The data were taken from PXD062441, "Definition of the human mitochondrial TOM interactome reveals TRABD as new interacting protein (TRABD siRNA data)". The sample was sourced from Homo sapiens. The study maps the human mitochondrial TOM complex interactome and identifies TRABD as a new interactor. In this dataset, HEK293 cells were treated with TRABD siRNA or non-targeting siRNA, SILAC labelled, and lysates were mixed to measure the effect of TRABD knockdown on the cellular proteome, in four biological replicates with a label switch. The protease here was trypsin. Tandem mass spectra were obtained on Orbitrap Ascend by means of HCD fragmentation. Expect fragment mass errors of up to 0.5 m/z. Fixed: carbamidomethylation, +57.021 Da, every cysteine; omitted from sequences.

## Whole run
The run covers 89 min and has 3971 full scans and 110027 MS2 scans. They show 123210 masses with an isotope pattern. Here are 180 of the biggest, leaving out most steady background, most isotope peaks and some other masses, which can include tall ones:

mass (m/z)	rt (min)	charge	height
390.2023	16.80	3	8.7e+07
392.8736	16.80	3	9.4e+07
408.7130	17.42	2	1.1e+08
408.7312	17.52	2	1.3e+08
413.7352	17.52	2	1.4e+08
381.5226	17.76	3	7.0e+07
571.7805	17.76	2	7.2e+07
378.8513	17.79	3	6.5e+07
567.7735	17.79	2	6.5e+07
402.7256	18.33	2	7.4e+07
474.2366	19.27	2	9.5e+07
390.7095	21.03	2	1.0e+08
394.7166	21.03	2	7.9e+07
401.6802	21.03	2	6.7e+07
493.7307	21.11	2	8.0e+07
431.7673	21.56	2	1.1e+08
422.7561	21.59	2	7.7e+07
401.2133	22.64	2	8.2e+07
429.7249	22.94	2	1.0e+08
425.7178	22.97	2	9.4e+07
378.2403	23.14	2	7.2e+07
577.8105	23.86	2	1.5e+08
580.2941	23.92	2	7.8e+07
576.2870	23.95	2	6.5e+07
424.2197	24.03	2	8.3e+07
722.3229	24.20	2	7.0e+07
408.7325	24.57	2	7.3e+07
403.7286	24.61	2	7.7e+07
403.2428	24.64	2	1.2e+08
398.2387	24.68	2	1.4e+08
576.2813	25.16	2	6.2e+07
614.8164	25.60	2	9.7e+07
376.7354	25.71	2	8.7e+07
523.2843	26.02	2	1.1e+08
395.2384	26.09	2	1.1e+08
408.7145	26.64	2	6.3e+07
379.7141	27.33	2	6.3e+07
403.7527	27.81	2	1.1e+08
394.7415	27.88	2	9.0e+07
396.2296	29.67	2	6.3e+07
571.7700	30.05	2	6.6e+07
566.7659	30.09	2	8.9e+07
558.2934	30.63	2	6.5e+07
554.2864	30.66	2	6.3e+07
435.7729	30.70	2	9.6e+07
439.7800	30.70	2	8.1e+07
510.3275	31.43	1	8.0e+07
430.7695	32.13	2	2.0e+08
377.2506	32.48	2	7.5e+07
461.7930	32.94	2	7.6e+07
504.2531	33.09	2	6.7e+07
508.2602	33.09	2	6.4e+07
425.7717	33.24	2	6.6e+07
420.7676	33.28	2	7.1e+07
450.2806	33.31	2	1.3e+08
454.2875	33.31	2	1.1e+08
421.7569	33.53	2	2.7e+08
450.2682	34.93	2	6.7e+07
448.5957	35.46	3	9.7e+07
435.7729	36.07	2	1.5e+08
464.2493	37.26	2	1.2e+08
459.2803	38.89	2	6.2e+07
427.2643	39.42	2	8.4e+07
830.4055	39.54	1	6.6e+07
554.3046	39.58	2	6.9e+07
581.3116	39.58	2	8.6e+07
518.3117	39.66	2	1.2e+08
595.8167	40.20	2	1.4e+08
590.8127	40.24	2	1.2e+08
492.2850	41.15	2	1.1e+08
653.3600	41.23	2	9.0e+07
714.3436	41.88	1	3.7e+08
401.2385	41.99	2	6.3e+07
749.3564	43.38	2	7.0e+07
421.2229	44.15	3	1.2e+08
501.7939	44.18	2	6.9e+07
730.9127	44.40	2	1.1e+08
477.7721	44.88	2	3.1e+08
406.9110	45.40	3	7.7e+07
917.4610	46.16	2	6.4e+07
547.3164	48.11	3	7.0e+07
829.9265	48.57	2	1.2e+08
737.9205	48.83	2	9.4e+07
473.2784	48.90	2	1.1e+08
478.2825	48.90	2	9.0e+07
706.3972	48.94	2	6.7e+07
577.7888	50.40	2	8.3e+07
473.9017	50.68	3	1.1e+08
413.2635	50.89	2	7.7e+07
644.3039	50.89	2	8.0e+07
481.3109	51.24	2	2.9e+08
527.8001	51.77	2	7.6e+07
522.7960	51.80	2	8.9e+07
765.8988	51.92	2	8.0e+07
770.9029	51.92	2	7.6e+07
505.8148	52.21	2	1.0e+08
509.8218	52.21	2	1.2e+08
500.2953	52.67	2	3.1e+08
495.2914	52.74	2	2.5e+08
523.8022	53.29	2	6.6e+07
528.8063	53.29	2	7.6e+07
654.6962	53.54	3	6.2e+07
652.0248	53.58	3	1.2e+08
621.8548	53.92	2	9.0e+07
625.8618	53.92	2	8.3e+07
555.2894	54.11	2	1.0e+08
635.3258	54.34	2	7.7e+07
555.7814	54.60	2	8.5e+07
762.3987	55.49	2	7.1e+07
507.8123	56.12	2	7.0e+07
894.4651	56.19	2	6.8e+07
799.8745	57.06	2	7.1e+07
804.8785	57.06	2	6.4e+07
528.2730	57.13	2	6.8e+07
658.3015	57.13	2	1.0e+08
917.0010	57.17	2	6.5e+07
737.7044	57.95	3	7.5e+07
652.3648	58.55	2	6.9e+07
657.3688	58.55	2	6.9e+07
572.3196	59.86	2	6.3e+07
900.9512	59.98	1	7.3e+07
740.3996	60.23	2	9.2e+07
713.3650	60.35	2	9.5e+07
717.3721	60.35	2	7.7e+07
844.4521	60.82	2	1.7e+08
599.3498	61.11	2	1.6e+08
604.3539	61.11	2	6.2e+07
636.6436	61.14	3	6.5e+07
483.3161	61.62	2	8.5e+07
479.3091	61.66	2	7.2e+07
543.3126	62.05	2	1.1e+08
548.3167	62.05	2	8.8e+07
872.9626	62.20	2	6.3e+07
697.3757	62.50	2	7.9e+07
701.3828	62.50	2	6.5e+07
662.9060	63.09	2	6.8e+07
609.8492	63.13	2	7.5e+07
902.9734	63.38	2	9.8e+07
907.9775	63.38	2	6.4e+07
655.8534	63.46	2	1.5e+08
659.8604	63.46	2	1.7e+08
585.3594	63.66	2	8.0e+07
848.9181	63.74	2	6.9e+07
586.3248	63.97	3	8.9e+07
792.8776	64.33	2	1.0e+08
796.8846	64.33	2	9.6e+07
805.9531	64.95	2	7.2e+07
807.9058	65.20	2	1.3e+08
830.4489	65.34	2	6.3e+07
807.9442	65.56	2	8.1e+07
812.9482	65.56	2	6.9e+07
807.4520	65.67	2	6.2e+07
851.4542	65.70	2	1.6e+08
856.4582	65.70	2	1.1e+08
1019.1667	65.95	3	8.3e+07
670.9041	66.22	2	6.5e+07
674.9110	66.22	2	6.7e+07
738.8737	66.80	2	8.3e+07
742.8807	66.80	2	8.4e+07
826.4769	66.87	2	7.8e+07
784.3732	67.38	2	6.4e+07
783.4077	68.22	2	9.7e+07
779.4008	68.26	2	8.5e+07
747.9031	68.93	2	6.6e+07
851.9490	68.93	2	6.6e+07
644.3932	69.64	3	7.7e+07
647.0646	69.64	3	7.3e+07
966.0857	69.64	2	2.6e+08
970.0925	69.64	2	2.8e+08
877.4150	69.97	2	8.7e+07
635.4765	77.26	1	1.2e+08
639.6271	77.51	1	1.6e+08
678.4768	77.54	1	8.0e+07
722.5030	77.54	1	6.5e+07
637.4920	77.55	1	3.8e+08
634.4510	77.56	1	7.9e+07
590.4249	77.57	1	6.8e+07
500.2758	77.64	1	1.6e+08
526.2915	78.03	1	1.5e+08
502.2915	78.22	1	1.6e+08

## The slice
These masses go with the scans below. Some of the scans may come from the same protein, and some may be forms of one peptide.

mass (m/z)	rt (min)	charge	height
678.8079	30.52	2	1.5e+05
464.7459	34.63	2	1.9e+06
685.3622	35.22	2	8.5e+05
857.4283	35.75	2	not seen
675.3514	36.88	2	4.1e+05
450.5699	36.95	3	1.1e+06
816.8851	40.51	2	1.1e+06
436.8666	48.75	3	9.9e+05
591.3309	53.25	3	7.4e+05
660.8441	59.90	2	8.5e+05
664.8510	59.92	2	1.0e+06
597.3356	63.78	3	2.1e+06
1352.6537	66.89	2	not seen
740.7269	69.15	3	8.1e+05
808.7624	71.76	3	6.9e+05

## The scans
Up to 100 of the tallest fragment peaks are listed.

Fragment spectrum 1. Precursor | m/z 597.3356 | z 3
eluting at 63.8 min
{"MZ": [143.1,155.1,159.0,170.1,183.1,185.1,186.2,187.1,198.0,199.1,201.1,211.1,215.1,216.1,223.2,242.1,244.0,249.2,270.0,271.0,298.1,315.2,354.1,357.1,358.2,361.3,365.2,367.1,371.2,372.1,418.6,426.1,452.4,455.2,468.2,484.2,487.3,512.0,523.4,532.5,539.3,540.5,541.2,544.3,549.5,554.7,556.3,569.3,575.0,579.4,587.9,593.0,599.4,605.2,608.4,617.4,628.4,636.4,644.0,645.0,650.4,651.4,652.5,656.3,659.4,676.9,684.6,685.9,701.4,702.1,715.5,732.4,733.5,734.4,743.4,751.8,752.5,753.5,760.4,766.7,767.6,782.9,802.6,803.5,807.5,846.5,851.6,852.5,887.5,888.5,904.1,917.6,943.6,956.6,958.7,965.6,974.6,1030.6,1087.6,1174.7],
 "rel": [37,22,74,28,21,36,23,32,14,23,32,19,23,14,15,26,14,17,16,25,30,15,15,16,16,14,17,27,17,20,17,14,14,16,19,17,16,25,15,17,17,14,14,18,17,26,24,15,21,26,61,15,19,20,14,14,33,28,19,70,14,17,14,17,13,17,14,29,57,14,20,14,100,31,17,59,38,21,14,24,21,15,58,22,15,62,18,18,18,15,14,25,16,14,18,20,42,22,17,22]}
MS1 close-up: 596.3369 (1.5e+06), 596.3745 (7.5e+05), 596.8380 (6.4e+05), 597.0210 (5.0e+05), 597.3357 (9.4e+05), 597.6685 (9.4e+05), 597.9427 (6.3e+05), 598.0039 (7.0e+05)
Candidate: WTTLNSLQLHGLQLR[+10.0083]
Chance of being right: 0.99
Ion assignments: y6 733.5, immonium W 159.0, y11^2 645.0, y7 846.5, y10^2 587.9, y13^2 751.8, y14^2 802.6, y12^2 701.4, y8 974.6, y1 185.1, y6 M+1 734.4, y2 298.1, y10 1174.7, y6-18 715.5, y9^2 544.3, y9 1087.6, y4 539.3, b3-18 371.2

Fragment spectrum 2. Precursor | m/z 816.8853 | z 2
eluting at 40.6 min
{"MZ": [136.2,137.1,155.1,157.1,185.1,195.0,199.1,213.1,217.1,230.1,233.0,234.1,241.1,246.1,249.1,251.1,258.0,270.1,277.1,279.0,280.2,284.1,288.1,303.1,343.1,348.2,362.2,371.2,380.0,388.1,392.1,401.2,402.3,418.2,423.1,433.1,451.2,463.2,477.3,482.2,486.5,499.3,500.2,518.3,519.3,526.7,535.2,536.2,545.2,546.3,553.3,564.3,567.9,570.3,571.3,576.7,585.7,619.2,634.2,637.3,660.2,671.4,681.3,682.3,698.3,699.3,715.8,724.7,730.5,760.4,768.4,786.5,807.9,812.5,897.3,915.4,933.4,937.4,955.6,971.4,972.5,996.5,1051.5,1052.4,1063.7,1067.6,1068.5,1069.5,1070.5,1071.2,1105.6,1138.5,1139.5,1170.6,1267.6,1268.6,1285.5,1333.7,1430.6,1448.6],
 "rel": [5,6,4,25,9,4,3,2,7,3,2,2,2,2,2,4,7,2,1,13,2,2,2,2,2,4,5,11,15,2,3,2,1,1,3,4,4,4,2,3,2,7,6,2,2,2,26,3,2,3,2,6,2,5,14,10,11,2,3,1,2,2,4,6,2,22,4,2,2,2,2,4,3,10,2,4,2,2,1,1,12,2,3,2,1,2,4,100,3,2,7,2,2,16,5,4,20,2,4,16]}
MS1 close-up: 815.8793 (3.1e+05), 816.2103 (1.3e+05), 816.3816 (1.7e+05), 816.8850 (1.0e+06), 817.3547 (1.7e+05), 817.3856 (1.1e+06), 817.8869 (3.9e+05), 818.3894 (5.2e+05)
Candidate: AIYDTPCIQAESEK[+8.0142]
Chance of being right: 0.99
Ion assignments: y9 1069.5, y9^2 535.2, a2 157.1, y6 699.3, y11 1285.5, y10 1170.6, y12 1448.6, y5 571.3, y8 972.5, y3 371.2, y10^2 585.7, y7 812.5, y10-18^2 576.7, b2 185.1, a10 1105.6, y4 500.2, y6-17 682.3, b5 564.3, y1-18 137.1, y11-18 1267.6, immonium Y 136.2, b4 463.2, y6-18 681.3, y12-18 1430.6, y1 155.1, b3 348.2, y4-18 482.2, y9-18 1051.5, p-18^2 807.9, b5-18 546.3, y9 M+1 1070.5, y5-18 553.3

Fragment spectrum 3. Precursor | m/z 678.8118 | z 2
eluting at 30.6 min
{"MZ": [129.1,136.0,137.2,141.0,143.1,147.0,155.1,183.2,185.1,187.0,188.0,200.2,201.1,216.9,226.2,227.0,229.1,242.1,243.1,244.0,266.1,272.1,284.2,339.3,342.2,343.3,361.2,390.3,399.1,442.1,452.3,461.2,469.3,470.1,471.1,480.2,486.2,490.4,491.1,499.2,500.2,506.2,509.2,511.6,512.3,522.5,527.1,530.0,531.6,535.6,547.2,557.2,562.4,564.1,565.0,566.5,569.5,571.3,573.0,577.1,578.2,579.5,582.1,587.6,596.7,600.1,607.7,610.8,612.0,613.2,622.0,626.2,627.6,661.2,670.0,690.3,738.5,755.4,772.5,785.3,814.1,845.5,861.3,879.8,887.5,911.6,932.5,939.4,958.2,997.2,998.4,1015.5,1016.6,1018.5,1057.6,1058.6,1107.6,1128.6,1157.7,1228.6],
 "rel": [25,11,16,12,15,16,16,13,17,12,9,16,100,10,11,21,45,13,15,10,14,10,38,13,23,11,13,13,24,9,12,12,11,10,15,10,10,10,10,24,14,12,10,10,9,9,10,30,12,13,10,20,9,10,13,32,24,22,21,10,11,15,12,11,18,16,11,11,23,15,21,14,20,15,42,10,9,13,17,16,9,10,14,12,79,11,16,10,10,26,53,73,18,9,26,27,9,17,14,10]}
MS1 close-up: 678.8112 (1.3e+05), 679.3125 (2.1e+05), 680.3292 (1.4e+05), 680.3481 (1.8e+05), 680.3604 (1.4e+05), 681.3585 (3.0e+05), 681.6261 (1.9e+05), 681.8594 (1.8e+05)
Candidate: DLIQDQNMDEK[+8.0142]
Chance of being right: 0.99
Ion assignments: a2 201.1, y7 887.5, y8 1015.5, y8-17 998.4, b2 229.1, p-18^2 670.0, y2 284.2, y3 399.1, b3 342.2, y8 M+1 1016.6, y9 1128.6, y6 772.5, y1 155.1, y1-18 137.2, y9^2 565.0, b4-18 452.3

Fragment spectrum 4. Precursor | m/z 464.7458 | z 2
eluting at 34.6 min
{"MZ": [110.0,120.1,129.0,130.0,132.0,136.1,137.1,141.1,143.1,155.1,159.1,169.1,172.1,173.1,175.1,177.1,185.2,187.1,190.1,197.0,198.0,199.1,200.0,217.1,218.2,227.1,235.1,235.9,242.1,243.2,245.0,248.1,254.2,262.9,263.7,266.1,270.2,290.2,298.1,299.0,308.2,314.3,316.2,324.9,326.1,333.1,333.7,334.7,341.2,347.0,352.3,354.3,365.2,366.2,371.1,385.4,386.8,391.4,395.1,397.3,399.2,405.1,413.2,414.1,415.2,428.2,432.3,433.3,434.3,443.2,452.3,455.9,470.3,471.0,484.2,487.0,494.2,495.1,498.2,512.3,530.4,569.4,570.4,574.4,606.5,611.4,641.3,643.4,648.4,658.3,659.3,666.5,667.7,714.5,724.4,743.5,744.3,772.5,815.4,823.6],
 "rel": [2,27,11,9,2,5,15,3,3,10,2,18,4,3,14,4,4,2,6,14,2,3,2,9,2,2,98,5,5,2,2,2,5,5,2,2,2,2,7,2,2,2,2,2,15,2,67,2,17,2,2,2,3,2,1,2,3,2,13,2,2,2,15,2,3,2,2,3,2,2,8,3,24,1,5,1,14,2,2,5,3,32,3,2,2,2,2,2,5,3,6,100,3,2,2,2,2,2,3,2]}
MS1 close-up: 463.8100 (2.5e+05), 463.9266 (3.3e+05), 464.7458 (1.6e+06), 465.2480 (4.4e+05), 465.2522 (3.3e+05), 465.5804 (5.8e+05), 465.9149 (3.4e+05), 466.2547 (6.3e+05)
Candidate: DFPVESVK[+8.0142]
Chance of being right: 0.99
Ion assignments: y6 666.5, a2 235.1, y6^2 333.7, y5 569.4, immonium F 120.1, y4 470.3, y3 341.2, y1-18 137.1, y1 155.1, y4-18 452.3, y6-18 648.4, y2 254.2, b2-18 245.0

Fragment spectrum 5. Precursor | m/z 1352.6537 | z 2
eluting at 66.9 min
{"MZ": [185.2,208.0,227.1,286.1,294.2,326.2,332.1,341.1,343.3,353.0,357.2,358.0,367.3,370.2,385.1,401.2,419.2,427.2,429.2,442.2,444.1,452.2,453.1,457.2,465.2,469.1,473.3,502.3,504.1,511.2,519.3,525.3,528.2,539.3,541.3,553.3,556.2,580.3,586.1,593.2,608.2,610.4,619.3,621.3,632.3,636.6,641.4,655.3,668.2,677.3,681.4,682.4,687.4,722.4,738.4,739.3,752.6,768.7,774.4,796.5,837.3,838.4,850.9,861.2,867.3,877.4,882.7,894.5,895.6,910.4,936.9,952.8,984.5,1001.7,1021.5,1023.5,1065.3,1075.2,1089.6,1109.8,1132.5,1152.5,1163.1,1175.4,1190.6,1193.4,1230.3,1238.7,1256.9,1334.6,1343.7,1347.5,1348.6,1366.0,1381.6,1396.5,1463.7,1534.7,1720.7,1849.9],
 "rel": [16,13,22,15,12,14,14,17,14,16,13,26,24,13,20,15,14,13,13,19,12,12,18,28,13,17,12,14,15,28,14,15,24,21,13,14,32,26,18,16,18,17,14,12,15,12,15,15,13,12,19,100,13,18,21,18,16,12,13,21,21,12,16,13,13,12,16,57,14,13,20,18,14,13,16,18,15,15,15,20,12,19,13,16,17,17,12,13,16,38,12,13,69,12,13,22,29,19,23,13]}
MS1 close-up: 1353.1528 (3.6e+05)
Candidate: VWGNVVTVEWADPVEEPDPEVMAK[+8.0142]
Chance of being right: 0.99
Ion assignments: y6 682.4, y12 1348.6, y8 894.5, b5 556.2, y13 1463.7, b4 457.2, a5 528.2, y15 1720.7, b7-18 738.4, b5-17 539.3, b8-18 837.3, y10 1152.5, y14 1534.7, y9 1023.5, b6 655.3, b2 286.1, y19^2 1075.2, b3 343.3, y8 M+1 895.6, b9 984.5, y3 357.2, y16 1849.9, a4 429.2, y15^2 861.2, p-18^2 1343.7, y8-17 877.4

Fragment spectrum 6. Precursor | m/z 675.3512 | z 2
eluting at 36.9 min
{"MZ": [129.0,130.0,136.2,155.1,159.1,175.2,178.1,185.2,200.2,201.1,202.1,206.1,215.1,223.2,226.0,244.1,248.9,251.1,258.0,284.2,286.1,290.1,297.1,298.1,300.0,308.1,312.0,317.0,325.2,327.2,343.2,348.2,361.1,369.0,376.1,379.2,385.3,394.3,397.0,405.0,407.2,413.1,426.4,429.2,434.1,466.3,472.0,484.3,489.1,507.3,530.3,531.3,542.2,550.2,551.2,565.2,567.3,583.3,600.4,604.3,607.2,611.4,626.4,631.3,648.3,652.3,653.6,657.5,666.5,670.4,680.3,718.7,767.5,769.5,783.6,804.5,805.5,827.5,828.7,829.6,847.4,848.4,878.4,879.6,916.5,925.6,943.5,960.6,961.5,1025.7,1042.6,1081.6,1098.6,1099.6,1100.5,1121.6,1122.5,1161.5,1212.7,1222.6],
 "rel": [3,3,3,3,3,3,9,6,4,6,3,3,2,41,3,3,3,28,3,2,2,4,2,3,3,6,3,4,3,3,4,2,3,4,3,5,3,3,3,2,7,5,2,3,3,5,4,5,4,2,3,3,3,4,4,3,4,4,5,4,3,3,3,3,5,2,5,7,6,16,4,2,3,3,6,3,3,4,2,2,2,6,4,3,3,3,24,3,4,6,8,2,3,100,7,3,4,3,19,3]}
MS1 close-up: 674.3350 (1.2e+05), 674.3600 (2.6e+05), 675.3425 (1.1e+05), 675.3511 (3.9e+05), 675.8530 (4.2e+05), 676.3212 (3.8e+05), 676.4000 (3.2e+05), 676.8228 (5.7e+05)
Candidate: HIGVCISVANNR[+10.0083]
Chance of being right: 0.50
Other contenders: HLGVCISVANNR[+10.0083] (prob. 0.50)
The I/L forms fit the peaks equally well.
Ion assignments (first sequence): y10 1099.6, a2 223.2, b2 251.1, y8 943.5, y11 1212.7, y6 670.4, y9 1042.6, y10 M+1 1100.5, b4 407.2, y1 185.2, y7 783.6, b8-18 848.4, b3 308.1, y4 484.3, y3 413.1, a4 379.2, y4-18 466.3, b3-18 290.1, b5 567.3, y5 583.3, b6 680.3, b7 767.5, y10-18 1081.6

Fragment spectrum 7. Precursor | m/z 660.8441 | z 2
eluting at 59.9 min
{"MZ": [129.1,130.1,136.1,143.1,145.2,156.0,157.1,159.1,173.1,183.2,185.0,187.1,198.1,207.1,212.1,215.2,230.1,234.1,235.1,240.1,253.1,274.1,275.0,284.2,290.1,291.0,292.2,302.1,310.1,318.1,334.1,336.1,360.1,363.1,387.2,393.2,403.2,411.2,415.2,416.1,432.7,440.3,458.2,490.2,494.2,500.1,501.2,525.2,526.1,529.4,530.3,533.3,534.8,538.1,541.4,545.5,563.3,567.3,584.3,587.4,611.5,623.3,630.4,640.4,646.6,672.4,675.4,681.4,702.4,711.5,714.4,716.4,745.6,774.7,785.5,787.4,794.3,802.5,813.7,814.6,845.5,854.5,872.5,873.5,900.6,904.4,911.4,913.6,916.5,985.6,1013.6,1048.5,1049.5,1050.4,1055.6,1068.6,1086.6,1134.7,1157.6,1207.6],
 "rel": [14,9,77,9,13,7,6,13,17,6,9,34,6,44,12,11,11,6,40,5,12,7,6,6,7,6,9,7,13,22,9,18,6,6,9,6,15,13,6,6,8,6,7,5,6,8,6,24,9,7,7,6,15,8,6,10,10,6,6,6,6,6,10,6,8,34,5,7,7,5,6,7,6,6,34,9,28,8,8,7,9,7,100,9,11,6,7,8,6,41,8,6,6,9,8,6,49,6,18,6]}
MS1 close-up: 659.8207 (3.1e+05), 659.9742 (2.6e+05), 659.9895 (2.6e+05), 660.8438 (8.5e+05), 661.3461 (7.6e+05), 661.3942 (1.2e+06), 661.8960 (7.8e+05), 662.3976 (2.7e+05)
Candidate: YATLSLFNTYK
Chance of being right: 0.99
Ion assignments: y7 872.5, y9 1086.6, a2 207.1, y8 985.6, b2 235.1, y6 785.5, y5 672.4, y4 525.2, b3-18 318.1, b3 336.1, y10 1157.6, y9-18^2 534.8, y1-18 129.1, y3 411.2, y2 310.1, y2-18 292.2, y4 M+1 526.1, y7 M+1 873.5, y7-18 854.5, y9-18 1068.6

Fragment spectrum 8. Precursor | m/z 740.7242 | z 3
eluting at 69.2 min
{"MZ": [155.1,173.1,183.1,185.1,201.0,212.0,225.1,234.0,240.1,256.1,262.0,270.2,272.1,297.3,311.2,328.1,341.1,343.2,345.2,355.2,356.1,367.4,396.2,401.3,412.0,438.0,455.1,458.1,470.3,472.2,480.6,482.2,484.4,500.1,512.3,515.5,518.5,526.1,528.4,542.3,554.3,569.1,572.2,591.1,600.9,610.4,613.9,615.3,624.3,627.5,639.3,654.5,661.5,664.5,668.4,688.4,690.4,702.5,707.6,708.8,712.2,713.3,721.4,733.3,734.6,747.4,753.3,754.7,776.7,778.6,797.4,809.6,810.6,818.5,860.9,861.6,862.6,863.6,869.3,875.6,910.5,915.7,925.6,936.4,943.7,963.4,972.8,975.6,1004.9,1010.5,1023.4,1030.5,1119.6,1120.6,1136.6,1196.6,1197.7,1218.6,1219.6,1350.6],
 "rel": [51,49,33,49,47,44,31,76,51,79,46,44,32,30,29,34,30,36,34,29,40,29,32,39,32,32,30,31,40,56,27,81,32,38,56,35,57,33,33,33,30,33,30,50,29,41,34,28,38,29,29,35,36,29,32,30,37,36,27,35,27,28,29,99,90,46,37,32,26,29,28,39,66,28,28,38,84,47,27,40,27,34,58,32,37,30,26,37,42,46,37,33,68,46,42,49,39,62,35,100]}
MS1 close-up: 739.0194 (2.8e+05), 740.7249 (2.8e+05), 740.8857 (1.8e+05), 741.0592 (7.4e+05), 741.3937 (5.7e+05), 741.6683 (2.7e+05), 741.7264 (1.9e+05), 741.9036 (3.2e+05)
Candidate: VTGLTEGLVDVILYHQPDDK[+8.0142]
Chance of being right: 0.99
Ion assignments: y11 1350.6, y4 482.2, y14^2 810.6, y16^2 925.6, b5 472.2, y1 155.1, a2 173.1, b2 201.0, y6 747.4, y18^2 1010.5, y2 270.2, y9 1136.6, y8 1023.4, b16-18^2 860.9, b15-18^2 or b15-17^2 797.4, y7 910.5, y19^3 707.6

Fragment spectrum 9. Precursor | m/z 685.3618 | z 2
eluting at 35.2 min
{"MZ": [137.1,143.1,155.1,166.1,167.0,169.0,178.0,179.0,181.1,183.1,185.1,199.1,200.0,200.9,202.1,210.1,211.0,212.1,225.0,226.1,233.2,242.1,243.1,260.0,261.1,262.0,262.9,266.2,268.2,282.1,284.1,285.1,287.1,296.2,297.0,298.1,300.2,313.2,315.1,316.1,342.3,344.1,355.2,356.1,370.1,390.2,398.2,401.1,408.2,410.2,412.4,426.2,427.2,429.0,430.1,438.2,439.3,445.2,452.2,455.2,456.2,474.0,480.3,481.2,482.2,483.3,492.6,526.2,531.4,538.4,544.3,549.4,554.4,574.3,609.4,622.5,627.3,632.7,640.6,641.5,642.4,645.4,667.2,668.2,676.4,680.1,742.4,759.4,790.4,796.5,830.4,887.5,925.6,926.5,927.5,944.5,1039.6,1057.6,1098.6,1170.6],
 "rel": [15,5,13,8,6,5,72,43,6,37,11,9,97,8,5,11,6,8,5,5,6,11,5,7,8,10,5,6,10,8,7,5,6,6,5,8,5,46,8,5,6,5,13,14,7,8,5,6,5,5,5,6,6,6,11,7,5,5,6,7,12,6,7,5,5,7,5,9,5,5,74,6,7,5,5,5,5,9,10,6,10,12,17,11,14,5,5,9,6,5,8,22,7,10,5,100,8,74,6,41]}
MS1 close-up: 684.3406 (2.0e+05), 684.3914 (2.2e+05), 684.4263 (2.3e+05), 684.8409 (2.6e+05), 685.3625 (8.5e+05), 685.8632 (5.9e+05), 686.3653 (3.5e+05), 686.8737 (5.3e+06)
Candidate: AQILGGANTPYEK[+8.0142]
Chance of being right: 0.99
Ion assignments: y9 944.5, b2 200.0, y4 544.3, y10 1057.6, b3 313.2, y11 1170.6, b2-17 183.1, y8 887.5, y1-18 137.1, p-18^2 676.4, y1 155.1, y5 645.4, y3-17 430.1, y9-18 926.5, y6 759.4, y4-18 526.2, y7 830.4, y10-18 1039.6, y2 284.1, a5 455.2, b5 483.3, b4 426.2, y2-18 266.2, b3-17 296.2, y5-18 627.3, a4 398.2, b4-18 408.2, y6-17 742.4

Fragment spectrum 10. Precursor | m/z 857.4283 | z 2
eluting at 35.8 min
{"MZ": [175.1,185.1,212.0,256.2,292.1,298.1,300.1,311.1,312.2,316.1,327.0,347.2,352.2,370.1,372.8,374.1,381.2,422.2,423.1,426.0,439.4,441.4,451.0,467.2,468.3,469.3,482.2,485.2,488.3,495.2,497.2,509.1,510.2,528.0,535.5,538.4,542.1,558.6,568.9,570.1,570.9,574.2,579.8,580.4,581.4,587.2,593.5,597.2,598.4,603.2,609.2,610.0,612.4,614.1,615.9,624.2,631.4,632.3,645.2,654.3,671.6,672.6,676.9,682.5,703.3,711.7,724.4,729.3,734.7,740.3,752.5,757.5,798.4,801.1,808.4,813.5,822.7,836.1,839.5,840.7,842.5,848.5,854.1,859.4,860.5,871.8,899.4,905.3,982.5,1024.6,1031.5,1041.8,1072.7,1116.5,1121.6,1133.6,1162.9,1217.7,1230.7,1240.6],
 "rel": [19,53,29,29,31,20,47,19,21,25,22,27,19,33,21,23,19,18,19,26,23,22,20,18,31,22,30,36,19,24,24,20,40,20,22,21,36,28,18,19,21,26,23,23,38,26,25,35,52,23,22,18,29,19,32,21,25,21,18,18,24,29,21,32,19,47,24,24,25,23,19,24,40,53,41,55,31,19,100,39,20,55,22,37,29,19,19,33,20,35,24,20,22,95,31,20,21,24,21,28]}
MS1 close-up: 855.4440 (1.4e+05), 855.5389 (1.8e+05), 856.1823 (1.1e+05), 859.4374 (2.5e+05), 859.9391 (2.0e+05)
Candidate: LPSAQTPNGTDYVASGK[+8.0142]
Chance of being right: 0.99
Ion assignments: y11 1116.5, y16^2 801.1, b6 598.4, y10^2 510.2, b6-17 581.4, y4 370.1, y9 905.3, y2 212.0, y7-18 729.3, b5 497.2, y12 1217.7, b6-18 580.4, y12^2 609.2, b3 298.1, y15^2 752.5, y4-18 or b4-17 352.2

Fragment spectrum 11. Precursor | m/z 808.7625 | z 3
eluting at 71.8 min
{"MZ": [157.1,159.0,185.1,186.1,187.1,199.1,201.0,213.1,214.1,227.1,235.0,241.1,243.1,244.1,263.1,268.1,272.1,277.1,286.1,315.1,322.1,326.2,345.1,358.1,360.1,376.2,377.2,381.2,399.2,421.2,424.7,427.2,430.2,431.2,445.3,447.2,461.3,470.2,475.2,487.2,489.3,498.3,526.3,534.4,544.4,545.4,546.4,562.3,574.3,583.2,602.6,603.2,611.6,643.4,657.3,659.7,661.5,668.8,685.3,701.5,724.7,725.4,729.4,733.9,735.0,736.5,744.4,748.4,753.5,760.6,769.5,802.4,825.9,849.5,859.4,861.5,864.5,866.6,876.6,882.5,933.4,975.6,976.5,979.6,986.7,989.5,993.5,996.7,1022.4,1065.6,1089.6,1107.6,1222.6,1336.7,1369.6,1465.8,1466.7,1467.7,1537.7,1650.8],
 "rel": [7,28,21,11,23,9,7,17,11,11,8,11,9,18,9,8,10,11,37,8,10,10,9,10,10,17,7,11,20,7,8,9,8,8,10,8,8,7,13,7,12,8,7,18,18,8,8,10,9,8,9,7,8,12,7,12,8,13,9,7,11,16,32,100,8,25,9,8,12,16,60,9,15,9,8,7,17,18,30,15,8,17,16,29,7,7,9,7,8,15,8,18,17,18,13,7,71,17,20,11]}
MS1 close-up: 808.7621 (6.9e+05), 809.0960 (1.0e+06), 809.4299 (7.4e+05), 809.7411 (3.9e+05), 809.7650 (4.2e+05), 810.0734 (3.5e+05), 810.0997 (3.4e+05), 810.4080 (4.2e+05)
Candidate: SVVLYVILAPFDNEQSDLVHR[+10.0083]
Chance of being right: 0.99
Ion assignments: y12^2 733.9, y12 1466.7, y13^2 769.5, b3 286.1, a2 159.0, y6 736.5, b2 187.1, y1 185.1, b4 399.2, y13 1537.7, y4 534.4, b5-18 544.4, y9 1107.6, y12 M+1 1467.7, y10 1222.6, y7 864.5, y15^2 882.5, y14^2 825.9, y11 1369.6, b12^2 659.7, b6-18 643.4, b4-18 381.2, y14 1650.8, b5 562.3, y2 322.1, y8 993.5, y11^2 685.3, b5-18 M+1 545.4, b3-18 268.1, b6 661.5, y10^2 611.6, y3 421.2

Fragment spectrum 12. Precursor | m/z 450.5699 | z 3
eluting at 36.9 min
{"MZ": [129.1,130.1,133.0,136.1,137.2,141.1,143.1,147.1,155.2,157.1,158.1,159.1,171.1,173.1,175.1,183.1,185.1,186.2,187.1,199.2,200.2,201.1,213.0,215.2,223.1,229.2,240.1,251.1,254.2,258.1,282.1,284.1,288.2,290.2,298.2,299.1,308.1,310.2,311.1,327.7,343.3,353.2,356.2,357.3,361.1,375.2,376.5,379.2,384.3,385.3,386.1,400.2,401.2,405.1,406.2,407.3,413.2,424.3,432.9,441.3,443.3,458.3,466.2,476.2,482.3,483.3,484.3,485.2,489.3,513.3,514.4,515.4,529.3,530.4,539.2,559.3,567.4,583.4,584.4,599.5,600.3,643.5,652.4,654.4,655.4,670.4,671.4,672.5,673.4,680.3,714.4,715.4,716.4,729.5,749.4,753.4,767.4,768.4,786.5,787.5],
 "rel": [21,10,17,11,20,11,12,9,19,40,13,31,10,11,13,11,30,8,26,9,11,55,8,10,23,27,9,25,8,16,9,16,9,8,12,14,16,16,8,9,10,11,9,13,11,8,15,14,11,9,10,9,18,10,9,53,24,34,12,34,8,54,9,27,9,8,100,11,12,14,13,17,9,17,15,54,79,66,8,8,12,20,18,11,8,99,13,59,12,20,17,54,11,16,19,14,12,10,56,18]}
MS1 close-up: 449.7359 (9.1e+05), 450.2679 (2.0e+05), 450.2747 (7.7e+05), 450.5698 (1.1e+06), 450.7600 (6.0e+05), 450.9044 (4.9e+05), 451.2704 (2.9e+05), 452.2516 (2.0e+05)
Candidate: HIGVCISVANNR[+10.0083]
Chance of being right: 0.50
Other contenders: HLGVCISVANNR[+10.0083] (prob. 0.50)
The I/L forms fit the peaks equally well.
Ion assignments (first sequence): y4 484.3, y6 670.4, b5 567.4, y5 583.4, b4 407.3, y1 185.1, b2 251.1, y3 413.2, a2 223.1, b6 680.3, b3 308.1, y2 299.1, y6 M+1 671.4, b7 767.4, y4 M+1 485.2, b7^2 384.3, b3-18 290.2, y5 M+1 584.4

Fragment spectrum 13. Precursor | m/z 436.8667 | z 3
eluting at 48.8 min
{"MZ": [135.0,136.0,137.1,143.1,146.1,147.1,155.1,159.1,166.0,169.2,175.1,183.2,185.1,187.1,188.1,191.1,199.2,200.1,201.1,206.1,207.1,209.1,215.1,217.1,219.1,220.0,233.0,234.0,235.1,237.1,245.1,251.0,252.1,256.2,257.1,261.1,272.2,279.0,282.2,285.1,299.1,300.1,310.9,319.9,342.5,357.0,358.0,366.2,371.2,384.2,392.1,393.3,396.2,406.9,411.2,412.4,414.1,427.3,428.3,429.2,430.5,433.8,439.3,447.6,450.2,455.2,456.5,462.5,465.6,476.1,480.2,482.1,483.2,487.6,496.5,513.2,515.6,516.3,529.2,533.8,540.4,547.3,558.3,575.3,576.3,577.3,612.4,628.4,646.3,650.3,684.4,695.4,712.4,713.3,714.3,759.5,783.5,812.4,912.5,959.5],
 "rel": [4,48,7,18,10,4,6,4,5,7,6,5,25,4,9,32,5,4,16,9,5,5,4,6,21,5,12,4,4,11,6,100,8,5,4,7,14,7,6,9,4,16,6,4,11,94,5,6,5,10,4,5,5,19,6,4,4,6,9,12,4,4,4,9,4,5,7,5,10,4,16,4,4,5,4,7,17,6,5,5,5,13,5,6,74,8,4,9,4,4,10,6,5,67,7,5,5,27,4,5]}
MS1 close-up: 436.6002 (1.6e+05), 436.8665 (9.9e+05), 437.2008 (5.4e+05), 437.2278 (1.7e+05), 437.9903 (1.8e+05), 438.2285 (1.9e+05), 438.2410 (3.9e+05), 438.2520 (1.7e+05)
Candidate: DYAFVHFEDR[+10.0083]
Chance of being right: 0.99
Ion assignments: a2 251.0, y5^2 357.0, y4 576.3, y5 713.3, immonium Y 136.0, y6 812.4, y1 185.1, y6^2 406.9, y8^2 515.6, y2 300.1, y7^2 480.2, y3 429.2, y4 M+1 577.3, b2 279.0, y5 M+1 714.3, b2-18 261.1, y2-18 282.2, y3-18 411.2, y7 959.5

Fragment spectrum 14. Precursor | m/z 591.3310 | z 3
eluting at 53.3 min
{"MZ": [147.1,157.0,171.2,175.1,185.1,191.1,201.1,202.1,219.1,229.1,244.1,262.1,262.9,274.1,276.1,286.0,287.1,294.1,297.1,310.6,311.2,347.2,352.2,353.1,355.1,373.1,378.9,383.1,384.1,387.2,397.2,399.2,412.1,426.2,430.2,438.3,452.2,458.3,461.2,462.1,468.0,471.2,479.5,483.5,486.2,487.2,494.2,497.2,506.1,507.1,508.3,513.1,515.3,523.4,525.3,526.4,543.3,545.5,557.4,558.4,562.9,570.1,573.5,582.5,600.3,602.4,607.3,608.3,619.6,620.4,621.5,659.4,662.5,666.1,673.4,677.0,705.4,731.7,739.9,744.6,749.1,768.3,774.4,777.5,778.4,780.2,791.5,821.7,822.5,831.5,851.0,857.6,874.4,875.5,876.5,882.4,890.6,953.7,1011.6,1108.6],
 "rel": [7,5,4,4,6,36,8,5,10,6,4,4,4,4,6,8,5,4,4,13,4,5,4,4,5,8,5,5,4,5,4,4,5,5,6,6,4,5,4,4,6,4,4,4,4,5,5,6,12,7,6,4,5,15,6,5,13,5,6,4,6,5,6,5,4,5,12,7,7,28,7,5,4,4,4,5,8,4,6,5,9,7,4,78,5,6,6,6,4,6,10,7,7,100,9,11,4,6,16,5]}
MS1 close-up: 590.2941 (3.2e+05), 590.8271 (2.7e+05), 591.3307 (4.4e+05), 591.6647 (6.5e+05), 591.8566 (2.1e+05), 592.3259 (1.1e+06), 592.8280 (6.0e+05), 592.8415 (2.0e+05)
Candidate: AFGSGIDIK[+8.0142]PGTPPIAGR[+10.0083]
Chance of being right: 0.99
Ion assignments: y9 875.5, y16^2 777.5, a2 191.1, y6 620.4, y10 1011.6, y5 523.4, y6^2 310.6, y10^2 506.1, b2 219.1, y17^2 851.0, y9 M+1 876.5, y15^2 749.1, b2-18 201.1, y6 M+1 621.5, y9^2 438.3, b3 276.1, y1 185.1, y6-18 602.4, b6-18 515.3, y4 426.2, y13^2 677.0

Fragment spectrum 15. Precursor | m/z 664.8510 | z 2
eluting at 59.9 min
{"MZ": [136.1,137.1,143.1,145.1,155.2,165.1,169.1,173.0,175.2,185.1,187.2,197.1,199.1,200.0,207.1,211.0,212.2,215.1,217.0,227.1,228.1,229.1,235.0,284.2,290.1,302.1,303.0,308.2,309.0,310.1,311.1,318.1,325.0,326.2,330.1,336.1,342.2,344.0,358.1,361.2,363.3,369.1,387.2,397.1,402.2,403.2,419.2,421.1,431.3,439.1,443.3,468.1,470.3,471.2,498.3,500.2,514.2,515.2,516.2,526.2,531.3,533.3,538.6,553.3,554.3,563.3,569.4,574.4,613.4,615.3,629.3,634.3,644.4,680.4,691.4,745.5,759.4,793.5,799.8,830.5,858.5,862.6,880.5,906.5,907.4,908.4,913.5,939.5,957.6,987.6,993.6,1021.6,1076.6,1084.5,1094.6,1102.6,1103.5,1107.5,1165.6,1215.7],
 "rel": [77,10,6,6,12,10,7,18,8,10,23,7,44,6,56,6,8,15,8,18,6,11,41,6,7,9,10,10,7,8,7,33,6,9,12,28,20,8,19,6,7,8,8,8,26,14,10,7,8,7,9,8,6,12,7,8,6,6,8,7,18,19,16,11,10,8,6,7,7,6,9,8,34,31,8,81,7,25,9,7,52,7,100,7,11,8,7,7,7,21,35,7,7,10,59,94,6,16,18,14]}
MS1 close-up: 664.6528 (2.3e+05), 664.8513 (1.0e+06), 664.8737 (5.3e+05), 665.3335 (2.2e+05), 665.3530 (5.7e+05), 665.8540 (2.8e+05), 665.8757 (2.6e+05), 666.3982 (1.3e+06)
Relative to scan 7, the neutral mass is about 8.01 Da heavier. Recurring here: that scan's b2 and b3. Moved by the same mass: scan 7's y2 to 318.1, y3 to 419.2, y4 to 533.3, y5 to 680.4, y6 to 793.5.
Candidate: YATLSLFNTYK[+8.0142]
Chance of being right: 0.99
Ion assignments: y7 880.5, y9 1094.6, a2 207.1, b2 235.0, y8 993.6, y2 318.1, y5 680.4, b3 336.1, y3-17 402.2, y6 793.5, y4 533.3, y10 1165.6, y1 155.2, y3 419.2, a3 308.2, y4-17 516.2, b4-18 431.3, b2-18 217.0, a4 421.1, y7-18 862.6, y9-18 1076.6, y4-18 515.2

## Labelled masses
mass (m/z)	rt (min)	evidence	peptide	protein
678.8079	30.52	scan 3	DLIQDQNMDEK[+8.0142]	PNN
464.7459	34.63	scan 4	DFPVESVK[+8.0142]	PNN
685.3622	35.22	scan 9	AQILGGANTPYEK[+8.0142]	UBE2T
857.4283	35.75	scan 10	LPSAQTPNGTDYVASGK[+8.0142]	PRRC2C
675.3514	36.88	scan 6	HIGVCISVANNR[+10.0083] (I or L uncertain)	HNRNPR (or a close relative)
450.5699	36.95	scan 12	HIGVCISVANNR[+10.0083] (I or L uncertain)	HNRNPR (or a close relative)
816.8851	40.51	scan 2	AIYDTPCIQAESEK[+8.0142]	PSMD12
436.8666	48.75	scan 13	DYAFVHFEDR[+10.0083]	HNRNPR
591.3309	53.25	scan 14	AFGSGIDIK[+8.0142]PGTPPIAGR[+10.0083]	PRRC2C
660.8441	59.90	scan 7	YATLSLFNTYK	PRRC2C
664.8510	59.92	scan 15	YATLSLFNTYK[+8.0142]	PRRC2C
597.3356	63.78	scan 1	WTTLNSLQLHGLQLR[+10.0083]	NSUN2
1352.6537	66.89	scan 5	VWGNVVTVEWADPVEEPDPEVMAK[+8.0142]	HNRNPR
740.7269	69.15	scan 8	VTGLTEGLVDVILYHQPDDK[+8.0142]	a variant or close relative of HNRNPR
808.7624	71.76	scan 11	SVVLYVILAPFDNEQSDLVHR[+10.0083]	PSMD12

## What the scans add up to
- Scans 2 and 11: 2 peptides of 26S proteasome non-ATPase regulatory subunit 12 (PSMD12, O00232). These scans cover residues 249-262 and 269-289 of its 456 residues.
- Scans 3 and 4: 2 peptides of Pinin (PNN, Q9H307). These scans cover residues 127-137 and 529-536 of its 717 residues.
- Scans 5, 6, 8, 12 and 13: 4 peptides of Heterogeneous nuclear ribonucleoprotein R (HNRNPR, O43390) or of its close relatives.
- Scans 7, 10, 14 and 15: 3 peptides of Protein PRRC2C (PRRC2C, Q9Y520). These scans cover residues 17-27, 1960-1976 and 2662-2679 of its 2896 residues.